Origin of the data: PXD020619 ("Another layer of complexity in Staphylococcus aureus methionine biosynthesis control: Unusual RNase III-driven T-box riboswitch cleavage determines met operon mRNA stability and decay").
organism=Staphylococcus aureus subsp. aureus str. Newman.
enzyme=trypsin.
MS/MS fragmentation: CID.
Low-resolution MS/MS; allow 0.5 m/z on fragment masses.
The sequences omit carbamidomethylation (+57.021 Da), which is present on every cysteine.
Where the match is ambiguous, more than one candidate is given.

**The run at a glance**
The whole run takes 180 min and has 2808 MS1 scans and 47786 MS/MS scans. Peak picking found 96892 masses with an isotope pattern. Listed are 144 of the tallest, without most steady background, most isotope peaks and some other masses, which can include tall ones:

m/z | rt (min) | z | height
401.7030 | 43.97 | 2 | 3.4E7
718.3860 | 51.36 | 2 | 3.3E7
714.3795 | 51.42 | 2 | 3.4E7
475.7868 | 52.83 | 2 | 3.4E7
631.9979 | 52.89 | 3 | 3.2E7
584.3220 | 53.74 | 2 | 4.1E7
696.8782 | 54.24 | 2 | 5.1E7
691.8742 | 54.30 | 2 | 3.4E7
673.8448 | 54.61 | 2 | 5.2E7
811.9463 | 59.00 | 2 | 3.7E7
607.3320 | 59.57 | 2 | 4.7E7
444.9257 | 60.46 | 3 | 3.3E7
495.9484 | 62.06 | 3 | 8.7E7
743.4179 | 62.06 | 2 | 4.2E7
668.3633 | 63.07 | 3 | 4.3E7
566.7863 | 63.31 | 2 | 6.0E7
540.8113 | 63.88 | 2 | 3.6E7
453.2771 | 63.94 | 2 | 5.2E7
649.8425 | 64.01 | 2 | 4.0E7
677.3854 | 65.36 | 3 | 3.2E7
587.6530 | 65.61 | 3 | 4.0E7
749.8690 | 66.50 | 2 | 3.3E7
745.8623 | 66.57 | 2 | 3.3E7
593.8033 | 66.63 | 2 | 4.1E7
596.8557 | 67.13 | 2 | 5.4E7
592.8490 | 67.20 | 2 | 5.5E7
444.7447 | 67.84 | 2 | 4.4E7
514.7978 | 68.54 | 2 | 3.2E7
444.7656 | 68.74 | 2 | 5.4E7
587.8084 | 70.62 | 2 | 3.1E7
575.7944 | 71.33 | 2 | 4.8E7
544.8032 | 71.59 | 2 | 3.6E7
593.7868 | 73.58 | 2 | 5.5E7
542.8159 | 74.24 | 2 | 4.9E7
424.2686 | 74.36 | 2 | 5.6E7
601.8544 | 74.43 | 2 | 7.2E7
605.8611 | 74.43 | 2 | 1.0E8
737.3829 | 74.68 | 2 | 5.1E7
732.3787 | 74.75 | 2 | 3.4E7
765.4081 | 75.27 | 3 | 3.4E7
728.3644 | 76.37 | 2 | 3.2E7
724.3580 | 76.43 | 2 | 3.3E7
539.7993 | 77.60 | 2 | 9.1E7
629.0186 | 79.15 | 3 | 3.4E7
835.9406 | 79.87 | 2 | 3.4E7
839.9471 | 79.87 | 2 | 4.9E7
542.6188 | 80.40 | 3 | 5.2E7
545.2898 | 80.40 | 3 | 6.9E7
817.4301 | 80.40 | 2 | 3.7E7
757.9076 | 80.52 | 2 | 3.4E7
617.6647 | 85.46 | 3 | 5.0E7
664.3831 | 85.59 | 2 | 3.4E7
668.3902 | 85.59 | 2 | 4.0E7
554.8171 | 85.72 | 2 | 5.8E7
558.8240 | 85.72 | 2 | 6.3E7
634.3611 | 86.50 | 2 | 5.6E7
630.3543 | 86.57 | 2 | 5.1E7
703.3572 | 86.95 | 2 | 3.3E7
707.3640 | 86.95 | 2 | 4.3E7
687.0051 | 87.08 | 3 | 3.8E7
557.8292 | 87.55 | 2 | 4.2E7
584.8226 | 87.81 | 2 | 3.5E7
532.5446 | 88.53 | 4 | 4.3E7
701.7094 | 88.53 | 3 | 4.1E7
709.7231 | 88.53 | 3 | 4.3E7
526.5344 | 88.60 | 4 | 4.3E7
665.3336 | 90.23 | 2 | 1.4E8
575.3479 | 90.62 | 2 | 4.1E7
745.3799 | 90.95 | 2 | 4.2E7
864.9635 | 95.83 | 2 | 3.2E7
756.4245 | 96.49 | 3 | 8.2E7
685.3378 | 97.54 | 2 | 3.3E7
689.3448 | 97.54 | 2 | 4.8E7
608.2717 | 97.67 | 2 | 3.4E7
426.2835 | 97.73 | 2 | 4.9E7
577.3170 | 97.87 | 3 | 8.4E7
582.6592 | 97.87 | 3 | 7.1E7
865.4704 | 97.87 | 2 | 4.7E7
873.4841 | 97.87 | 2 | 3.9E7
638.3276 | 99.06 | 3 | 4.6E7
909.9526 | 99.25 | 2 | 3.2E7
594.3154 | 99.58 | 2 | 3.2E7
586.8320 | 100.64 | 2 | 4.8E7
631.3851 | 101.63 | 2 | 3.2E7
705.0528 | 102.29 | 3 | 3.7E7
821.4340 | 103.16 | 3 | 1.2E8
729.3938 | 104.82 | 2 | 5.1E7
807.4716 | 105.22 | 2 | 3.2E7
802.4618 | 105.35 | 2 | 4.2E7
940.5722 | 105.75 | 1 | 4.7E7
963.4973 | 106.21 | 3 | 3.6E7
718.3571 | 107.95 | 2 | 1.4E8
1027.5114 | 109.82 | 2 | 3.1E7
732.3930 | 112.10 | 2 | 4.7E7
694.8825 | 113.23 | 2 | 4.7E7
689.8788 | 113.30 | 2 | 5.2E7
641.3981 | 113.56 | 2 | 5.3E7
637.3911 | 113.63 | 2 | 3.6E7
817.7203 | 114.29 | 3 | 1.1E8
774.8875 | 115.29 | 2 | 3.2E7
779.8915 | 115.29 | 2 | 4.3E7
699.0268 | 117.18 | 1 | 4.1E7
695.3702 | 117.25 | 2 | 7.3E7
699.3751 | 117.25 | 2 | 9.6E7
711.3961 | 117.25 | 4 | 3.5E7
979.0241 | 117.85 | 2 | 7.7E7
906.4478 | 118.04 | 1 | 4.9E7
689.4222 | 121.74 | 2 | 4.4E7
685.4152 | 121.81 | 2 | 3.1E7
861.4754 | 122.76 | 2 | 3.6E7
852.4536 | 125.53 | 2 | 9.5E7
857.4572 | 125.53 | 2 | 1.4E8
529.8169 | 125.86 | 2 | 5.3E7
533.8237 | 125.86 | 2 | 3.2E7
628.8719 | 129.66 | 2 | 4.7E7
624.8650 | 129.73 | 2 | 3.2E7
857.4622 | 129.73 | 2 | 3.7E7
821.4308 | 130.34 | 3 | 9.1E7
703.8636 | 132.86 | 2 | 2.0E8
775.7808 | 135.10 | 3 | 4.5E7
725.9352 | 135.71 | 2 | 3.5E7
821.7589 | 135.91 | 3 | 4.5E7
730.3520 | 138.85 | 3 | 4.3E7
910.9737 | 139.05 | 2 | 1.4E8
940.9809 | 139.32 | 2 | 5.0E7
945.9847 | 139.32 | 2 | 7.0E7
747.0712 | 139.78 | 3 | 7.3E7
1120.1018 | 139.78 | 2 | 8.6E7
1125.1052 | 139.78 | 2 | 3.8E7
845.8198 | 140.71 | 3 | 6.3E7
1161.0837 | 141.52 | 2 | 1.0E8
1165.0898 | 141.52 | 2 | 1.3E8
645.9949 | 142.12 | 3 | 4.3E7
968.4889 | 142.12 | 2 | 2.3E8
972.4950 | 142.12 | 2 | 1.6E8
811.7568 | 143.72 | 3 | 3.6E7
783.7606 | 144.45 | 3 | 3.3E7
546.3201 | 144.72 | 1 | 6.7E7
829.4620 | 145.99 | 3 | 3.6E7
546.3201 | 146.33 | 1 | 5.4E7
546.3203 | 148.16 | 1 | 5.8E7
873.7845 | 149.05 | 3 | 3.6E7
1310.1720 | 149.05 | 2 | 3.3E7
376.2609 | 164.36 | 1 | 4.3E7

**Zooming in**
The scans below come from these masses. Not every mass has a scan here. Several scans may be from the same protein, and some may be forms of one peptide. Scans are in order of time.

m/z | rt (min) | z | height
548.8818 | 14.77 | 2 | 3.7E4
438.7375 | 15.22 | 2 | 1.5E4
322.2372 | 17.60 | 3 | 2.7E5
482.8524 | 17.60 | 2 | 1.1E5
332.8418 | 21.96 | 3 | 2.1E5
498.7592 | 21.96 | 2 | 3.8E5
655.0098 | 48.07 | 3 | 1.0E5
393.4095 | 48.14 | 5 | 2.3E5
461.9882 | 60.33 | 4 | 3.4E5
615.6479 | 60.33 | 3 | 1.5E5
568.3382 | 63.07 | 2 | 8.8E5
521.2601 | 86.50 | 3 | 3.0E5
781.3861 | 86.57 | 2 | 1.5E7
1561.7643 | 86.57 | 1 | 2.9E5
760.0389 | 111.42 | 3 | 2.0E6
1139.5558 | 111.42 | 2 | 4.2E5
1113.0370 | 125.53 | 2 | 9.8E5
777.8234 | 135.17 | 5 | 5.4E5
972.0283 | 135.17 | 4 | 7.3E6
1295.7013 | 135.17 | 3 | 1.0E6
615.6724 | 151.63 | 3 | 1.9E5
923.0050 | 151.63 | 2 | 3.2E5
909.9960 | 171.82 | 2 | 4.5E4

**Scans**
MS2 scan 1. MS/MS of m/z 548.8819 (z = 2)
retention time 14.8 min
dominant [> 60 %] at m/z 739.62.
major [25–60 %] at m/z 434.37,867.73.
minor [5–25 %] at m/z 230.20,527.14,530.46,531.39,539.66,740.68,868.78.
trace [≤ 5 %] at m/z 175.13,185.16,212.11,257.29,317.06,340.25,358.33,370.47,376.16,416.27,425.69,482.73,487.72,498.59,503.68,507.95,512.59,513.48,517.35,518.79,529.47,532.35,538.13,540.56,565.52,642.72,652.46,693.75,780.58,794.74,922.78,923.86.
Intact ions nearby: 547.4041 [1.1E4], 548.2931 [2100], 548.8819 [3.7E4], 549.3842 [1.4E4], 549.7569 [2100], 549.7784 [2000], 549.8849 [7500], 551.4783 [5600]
Possible sequences:
#1 TKKPILLKR	confident, 99%
Peaks accounted for:
mz,ion
529.47,y4
739.62,y6
867.73,y7
434.37,y7²⁺
498.59,y8²⁺
230.20,b2
358.33,b3
922.78,b8
212.11,b2-H2O
340.25,b3-H2O
539.66,p-H2O²⁺
740.68,y6 isotope
868.78,y7 isotope
923.86,b8 isotope

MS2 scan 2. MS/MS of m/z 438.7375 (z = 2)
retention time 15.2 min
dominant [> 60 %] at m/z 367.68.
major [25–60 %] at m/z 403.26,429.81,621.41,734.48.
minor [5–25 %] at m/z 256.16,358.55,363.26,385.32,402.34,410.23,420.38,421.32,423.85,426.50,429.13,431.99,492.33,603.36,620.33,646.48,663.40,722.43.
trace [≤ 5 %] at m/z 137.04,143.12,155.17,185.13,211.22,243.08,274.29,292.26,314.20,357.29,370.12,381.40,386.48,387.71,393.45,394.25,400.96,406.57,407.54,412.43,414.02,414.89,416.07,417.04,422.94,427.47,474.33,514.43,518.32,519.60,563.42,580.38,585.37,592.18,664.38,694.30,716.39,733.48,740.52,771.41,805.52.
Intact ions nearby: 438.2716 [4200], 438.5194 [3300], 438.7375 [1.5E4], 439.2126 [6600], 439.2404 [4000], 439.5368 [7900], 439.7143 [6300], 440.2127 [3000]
Possible sequences:
#1 AAIEEAHK[Label:13C(6)15N(2)]	confident, 99%
Peaks accounted for:
mz,ion
155.17,y1
292.26,y2
363.26,y3
492.33,y4
621.41,y5
734.48,y6
367.68,y6²⁺
805.52,y7
403.26,y7²⁺
143.12,b2
256.16,b3
385.32,b4
585.37,b6
722.43,b7
274.29,y2-H2O
474.33,y4-H2O
603.36,y5-H2O
716.39,y6-H2O
429.81,p-H2O²⁺
386.48,b4 isotope

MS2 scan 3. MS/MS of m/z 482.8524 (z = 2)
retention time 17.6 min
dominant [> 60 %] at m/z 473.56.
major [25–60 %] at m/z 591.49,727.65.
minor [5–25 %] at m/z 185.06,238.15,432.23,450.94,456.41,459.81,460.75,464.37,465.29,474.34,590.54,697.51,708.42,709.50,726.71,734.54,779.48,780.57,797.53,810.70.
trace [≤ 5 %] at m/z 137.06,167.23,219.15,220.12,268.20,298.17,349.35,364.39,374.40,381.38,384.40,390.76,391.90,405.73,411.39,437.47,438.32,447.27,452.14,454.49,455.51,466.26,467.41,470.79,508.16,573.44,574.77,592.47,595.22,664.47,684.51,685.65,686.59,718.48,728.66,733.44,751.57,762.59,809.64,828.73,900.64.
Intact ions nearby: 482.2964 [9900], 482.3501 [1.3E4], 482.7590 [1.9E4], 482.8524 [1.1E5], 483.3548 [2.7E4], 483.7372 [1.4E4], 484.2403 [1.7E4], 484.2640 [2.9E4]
Possible sequences:
#1 TK[Label:13C(6)15N(2)]K[Label:13C(6)15N(2)]PILLK[Label:13C(6)15N(2)]	confident, 99%
Peaks accounted for:
mz,ion
268.20,y2
381.38,y3
591.49,y5
727.65,y6
432.23,y7²⁺
238.15,b2
374.40,b3
697.51,b6
810.70,b7
220.12,b2-H2O
473.56,p-H2O²⁺
592.47,y5 isotope
728.66,y6 isotope

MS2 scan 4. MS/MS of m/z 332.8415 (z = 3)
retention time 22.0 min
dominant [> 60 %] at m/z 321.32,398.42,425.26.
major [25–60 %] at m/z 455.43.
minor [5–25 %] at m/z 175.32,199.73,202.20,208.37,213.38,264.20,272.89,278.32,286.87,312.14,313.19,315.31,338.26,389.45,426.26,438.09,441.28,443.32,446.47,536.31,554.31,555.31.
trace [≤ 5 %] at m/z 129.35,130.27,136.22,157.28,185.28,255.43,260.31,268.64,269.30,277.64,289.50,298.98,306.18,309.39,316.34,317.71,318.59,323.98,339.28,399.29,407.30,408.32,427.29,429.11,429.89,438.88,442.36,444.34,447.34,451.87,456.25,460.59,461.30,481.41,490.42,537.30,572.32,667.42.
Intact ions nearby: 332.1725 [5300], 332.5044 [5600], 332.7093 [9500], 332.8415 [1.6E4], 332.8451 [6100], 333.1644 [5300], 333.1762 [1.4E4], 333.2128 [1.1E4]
Possible sequences:
#1 SNKLESYR	confident, 99%
Peaks accounted for:
mz,ion
175.32,y1
338.26,y2
425.26,y3
554.31,y4
667.42,y5
398.42,y6²⁺
455.43,y7²⁺
202.20,b2
443.32,b4
572.32,b5
286.87,b5²⁺
536.31,y4-H2O
389.45,y6-H2O²⁺
446.47,y7-H2O²⁺
321.32,b6-H2O²⁺
213.38,b4-H2O²⁺ or y3²⁺
426.26,y3 isotope
444.34,b4 isotope

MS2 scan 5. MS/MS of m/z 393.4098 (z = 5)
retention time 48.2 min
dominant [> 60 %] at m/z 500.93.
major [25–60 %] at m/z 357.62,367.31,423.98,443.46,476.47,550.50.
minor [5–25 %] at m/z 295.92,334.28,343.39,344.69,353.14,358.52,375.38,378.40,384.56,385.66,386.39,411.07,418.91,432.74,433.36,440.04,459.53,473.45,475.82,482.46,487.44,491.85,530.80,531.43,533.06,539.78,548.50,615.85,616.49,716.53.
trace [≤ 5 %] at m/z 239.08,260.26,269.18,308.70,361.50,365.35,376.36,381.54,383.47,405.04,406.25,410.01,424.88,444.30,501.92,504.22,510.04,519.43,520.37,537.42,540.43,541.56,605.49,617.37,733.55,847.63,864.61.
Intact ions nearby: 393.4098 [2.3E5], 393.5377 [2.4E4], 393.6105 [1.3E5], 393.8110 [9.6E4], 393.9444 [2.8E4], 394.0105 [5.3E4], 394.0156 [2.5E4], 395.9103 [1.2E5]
Possible sequences:
#1 QGTHLPVMVDVTHSTGRK	confident, 99%
Peaks accounted for:
mz,ion
500.93,y9²⁺
550.50,y10²⁺
615.85,y11²⁺
411.07,y11³⁺
476.47,y13³⁺
537.42,b5
733.55,b7
432.74,b8²⁺
482.46,b9²⁺
539.78,b10²⁺
530.80,b10-H2O²⁺
367.31,b7²⁺ or y10³⁺
423.98,b4 or b8-H2O²⁺
443.46,y8²⁺ or y4-H2O

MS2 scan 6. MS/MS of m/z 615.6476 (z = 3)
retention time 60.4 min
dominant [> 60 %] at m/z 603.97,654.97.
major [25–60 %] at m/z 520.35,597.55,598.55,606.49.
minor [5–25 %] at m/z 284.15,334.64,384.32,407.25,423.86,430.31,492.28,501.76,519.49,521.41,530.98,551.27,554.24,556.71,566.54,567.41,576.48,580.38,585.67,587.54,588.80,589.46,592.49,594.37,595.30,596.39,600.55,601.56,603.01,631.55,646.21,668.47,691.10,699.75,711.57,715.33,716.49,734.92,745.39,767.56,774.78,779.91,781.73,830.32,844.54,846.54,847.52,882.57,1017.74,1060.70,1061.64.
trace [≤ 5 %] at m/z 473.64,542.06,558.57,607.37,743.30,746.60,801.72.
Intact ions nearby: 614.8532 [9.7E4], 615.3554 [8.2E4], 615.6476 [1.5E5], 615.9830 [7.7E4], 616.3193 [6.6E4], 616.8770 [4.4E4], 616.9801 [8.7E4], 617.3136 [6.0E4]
Possible sequences:
#1 QGTHLPVMVDVTHSTGR[Label:13C(6)15N(4)]	confident, 99%
Peaks accounted for:
mz,ion
430.31,y4
567.41,y5
668.47,y6
767.56,y7
384.32,y7²⁺
882.57,y8
556.71,y10²⁺
606.49,y11²⁺
654.97,y12²⁺
711.57,y13²⁺
589.46,b11²⁺
597.55,y11-H2O²⁺
407.25,b4-NH3
716.49,b7-NH3
846.54,b8-H2O
847.52,b8-NH3
1061.64,b10-NH3
530.98,b10-H2O²⁺
580.38,b11-H2O²⁺
520.35,b5-NH3 or y14³⁺

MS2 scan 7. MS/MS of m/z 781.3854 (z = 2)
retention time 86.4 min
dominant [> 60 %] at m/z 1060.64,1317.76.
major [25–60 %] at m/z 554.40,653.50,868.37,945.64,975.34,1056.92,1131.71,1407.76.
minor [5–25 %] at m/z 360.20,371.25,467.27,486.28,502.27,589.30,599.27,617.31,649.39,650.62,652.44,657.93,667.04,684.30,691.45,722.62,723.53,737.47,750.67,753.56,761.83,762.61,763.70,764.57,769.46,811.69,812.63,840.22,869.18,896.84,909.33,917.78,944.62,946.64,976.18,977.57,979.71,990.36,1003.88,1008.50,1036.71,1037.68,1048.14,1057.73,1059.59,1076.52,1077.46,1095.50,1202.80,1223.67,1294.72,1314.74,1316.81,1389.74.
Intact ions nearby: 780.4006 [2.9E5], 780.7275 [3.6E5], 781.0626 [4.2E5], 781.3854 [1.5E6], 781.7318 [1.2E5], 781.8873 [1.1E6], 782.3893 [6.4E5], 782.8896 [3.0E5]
Possible sequences:
#1 IMDAADYEVSQAIK[Label:13C(6)15N(2)]	confident, 99%
Peaks accounted for:
mz,ion
467.27,y4
554.40,y5
653.50,y6
945.64,y8
1060.64,y9
1131.71,y10
1202.80,y11
1317.76,y12
360.20,b3
502.27,b5
617.31,b6
909.33,b8
1008.50,b9
1095.50,b10
1223.67,b11
1294.72,b12
1407.76,b13
599.27,b6-H2O
1077.46,b10-H2O
1389.74,b13-H2O
589.30,a6
946.64,y8 isotope

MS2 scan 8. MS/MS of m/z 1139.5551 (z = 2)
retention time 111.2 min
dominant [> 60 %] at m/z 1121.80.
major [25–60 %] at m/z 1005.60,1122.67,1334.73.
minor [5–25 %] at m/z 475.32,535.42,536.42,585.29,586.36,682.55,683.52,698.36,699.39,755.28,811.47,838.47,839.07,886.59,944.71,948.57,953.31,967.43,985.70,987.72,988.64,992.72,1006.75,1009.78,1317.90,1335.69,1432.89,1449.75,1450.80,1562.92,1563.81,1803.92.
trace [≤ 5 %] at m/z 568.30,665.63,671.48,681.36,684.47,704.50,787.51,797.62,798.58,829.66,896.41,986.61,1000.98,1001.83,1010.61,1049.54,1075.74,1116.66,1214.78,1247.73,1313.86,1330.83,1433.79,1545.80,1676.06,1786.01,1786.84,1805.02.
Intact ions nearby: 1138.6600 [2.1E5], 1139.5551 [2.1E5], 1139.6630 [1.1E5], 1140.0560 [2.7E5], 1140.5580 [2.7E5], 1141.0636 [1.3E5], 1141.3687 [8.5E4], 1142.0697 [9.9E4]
Possible sequences:
#1 EMLNDLIDSNKGPFNDNTIK	confident, 99%
Peaks accounted for:
mz,ion
475.32,y4
704.50,y6
948.57,y8
1005.60,y9
1247.73,y11
1334.73,y12
1449.75,y13
1562.92,y14
1676.06,y15
838.47,y15²⁺
953.31,y17²⁺
1330.83,b12
1803.92,b16
1116.66,y10-NH3
1545.80,y14-NH3
585.29,b5-H2O
698.36,b6-H2O
811.47,b7-H2O
1786.01,b16-H2O
1786.84,b16-NH3
1006.75,y9 isotope
1335.69,y12 isotope
1450.80,y13 isotope
1563.81,y14 isotope
1805.02,b16 isotope

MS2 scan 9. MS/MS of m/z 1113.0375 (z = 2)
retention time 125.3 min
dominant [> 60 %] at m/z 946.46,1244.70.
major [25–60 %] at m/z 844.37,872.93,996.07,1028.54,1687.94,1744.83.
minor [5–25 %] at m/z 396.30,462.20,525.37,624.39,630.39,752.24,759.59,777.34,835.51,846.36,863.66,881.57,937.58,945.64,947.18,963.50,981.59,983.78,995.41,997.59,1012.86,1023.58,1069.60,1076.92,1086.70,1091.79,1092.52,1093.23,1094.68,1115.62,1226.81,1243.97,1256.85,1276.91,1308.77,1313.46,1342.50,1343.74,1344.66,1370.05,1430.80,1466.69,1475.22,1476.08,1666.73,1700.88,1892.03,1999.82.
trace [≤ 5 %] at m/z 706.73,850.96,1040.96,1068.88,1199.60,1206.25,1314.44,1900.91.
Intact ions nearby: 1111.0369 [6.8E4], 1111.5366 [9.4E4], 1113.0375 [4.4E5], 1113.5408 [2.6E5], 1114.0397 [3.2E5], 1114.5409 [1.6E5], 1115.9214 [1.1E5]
Possible sequences:
#1 SFVFGPCSVESFEQVEAVAK[Label:13C(6)15N(2)]	confident, 99%
Peaks accounted for:
mz,ion
396.30,y4
525.37,y5
624.39,y6
881.57,y8
1028.54,y9
1115.62,y10
1244.70,y11
1343.74,y12
1430.80,y13
1687.94,y15
844.37,y15²⁺
1744.83,y16
872.93,y16²⁺
1892.03,y17
946.46,y17²⁺
996.07,y18²⁺
1069.60,y19²⁺
981.59,b9
1344.66,b12
1700.88,b15
1900.91,b17
1999.82,b18
835.51,y15-H2O²⁺
937.58,y17-H2O²⁺
777.34,b7-H2O
963.50,b9-H2O
1092.52,b10-H2O

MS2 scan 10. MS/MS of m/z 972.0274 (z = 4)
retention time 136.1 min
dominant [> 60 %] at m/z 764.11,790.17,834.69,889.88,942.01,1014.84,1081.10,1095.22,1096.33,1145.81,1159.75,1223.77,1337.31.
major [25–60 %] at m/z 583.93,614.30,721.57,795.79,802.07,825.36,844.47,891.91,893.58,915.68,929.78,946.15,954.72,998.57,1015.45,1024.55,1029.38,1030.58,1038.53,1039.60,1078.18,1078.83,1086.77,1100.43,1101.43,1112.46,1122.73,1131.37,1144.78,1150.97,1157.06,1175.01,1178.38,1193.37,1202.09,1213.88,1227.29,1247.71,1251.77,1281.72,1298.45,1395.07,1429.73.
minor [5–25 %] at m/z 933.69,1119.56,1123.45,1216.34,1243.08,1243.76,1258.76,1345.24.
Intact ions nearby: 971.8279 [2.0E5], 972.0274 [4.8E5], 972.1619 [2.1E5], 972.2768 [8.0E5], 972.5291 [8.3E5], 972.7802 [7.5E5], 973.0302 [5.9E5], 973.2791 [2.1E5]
Possible sequences:
#1 VAVAGGIKPDTIKDIVAESPDLVIVGGGIANADDPVEAAK	probable, 90%
Peaks accounted for:
mz,ion
614.30,y6
844.47,y8
915.68,y9
1029.38,y10
1100.43,y11
1119.56,y23²⁺
1122.73,b12
1202.09,b24²⁺
834.69,b25³⁺
1014.84,b32³⁺
1429.73,y29-H2O²⁺
1030.58,y10 isotope
1101.43,y11 isotope

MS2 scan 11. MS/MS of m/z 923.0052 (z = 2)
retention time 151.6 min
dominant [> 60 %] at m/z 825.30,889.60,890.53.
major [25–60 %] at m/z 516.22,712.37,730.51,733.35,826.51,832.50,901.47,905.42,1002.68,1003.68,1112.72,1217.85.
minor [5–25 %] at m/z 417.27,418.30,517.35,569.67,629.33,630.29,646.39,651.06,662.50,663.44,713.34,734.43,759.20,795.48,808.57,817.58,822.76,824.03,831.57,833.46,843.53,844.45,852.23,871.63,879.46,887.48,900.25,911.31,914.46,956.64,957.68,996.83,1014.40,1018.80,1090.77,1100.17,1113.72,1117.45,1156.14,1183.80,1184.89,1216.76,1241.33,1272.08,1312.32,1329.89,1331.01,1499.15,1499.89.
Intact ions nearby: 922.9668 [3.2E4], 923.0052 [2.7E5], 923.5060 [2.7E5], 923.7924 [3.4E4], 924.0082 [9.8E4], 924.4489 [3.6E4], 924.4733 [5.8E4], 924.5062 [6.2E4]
Possible sequences:
#1 [Delta:H(2)C(2)]-FGADVITILGVAEDASIK	probable, 90%
Peaks accounted for:
mz,ion
662.50,y6
733.35,y7
832.50,y8
889.60,y9
1002.68,y10
1216.76,y12
1329.89,y13
417.27,b4
516.22,b5
629.33,b6
730.51,b7
843.53,b8
956.64,b9
1112.72,b11
1183.80,b12
871.63,y9-H2O
712.37,b7-H2O
663.44,y6 isotope
713.34,b7-H2O isotope
734.43,y7 isotope
833.46,y8 isotope
957.68,b9 isotope
1331.01,y13 isotope

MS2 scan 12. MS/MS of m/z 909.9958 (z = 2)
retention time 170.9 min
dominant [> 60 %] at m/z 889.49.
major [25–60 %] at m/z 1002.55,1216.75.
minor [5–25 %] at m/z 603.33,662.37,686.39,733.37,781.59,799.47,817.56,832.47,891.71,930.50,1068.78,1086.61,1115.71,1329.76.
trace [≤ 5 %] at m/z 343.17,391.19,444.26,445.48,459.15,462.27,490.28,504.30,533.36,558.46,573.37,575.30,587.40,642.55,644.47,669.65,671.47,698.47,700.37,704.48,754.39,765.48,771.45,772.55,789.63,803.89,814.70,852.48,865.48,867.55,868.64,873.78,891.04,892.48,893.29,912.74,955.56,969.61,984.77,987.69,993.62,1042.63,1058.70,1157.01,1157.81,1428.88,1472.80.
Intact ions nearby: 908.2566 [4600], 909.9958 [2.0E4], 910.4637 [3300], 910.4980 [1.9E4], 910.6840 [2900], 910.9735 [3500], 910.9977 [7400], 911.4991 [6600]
Relative to scan 11, the neutral mass is about 26.02 Da lighter. The peaks in common include scan 11's y6, y7, y8, y9, y10, y12 and y13. Shifted by that mass: that scan's b4 to 391.19, b5 to 490.28, b6 to 603.33, b7 to 704.48, b8 to 817.56.
Possible sequences:
#1 FGADVITILGVAEDASIK	confident, 99%
Peaks accounted for:
mz,ion
533.36,y5
662.37,y6
733.37,y7
832.47,y8
889.49,y9
1002.55,y10
1115.71,y11
558.46,y11²⁺
1216.75,y12
1329.76,y13
1428.88,y14
772.55,y15²⁺
391.19,b4
490.28,b5
603.33,b6
704.48,b7
817.56,b8
930.50,b9
1086.61,b11
1157.81,b12
1472.80,b15
686.39,b7-H2O
799.47,b8-H2O
969.61,b10-H2O
1068.78,b11-H2O
789.63,a8

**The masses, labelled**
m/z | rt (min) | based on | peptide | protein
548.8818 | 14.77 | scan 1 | TKKPILLKR | DAHP synthetase-chorismate mutase (A0A0H3K927)
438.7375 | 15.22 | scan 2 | AAIEEAHK[Label:13C(6)15N(2)] | SAV0570
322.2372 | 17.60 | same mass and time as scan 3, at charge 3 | TK[Label:13C(6)15N(2)]K[Label:13C(6)15N(2)]PILLK[Label:13C(6)15N(2)] | DAHP synthetase-chorismate mutase (A0A0H3K927)
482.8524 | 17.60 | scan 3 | TK[Label:13C(6)15N(2)]K[Label:13C(6)15N(2)]PILLK[Label:13C(6)15N(2)] | DAHP synthetase-chorismate mutase (A0A0H3K927)
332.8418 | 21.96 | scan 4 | SNKLESYR | DAHP synthetase-chorismate mutase (A0A0H3K927)
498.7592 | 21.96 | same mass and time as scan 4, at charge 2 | SNKLESYR | DAHP synthetase-chorismate mutase (A0A0H3K927)
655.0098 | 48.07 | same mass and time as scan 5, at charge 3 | QGTHLPVMVDVTHSTGRK | DAHP synthetase-chorismate mutase (A0A0H3K927)
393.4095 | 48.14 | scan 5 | QGTHLPVMVDVTHSTGRK | DAHP synthetase-chorismate mutase (A0A0H3K927)
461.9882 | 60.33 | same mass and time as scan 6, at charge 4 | QGTHLPVMVDVTHSTGR[Label:13C(6)15N(4)] | DAHP synthetase-chorismate mutase (A0A0H3K927)
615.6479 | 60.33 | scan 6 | QGTHLPVMVDVTHSTGR[Label:13C(6)15N(4)] | DAHP synthetase-chorismate mutase (A0A0H3K927)
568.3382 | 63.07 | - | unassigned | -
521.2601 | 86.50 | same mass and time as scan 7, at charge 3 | IMDAADYEVSQAIK[Label:13C(6)15N(2)] | SAV0570
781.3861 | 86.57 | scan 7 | IMDAADYEVSQAIK[Label:13C(6)15N(2)] | SAV0570
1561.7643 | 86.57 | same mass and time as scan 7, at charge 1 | IMDAADYEVSQAIK[Label:13C(6)15N(2)] | SAV0570
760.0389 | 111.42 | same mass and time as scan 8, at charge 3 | EMLNDLIDSNKGPFNDNTIK | DAHP synthetase-chorismate mutase (A0A0H3K927)
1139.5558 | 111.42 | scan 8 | EMLNDLIDSNKGPFNDNTIK | DAHP synthetase-chorismate mutase (A0A0H3K927)
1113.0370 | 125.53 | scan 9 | SFVFGPCSVESFEQVEAVAK[Label:13C(6)15N(2)] | DAHP synthetase-chorismate mutase (A0A0H3K927)
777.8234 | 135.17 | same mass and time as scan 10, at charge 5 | VAVAGGIKPDTIKDIVAESPDLVIVGGGIANADDPVEAAK | SAV0570
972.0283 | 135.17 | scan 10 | VAVAGGIKPDTIKDIVAESPDLVIVGGGIANADDPVEAAK | SAV0570
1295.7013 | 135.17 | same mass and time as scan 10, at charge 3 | VAVAGGIKPDTIKDIVAESPDLVIVGGGIANADDPVEAAK | SAV0570
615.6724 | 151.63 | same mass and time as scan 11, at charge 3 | [Delta:H(2)C(2)]-FGADVITILGVAEDASIK | SAV0570
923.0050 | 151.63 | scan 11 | [Delta:H(2)C(2)]-FGADVITILGVAEDASIK | SAV0570
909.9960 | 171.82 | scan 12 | FGADVITILGVAEDASIK | SAV0570

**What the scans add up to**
- Scans 1, 3, 4, 5, 6, 8 and 9: 7 peptides of DAHP synthetase-chorismate mutase (NWMN_1630, A0A0H3K927). These scans cover residues 2-9, 52-71, 120-139, 224-232 and 284-301 of its 363 residues.
- Scans 2, 7, 10, 11 and 12: 4 peptides of 3-hexulose-6-phosphate synthase (SAV0570, Q99W39). These scans cover residues 62-101 and 162-201 of its 210 residues.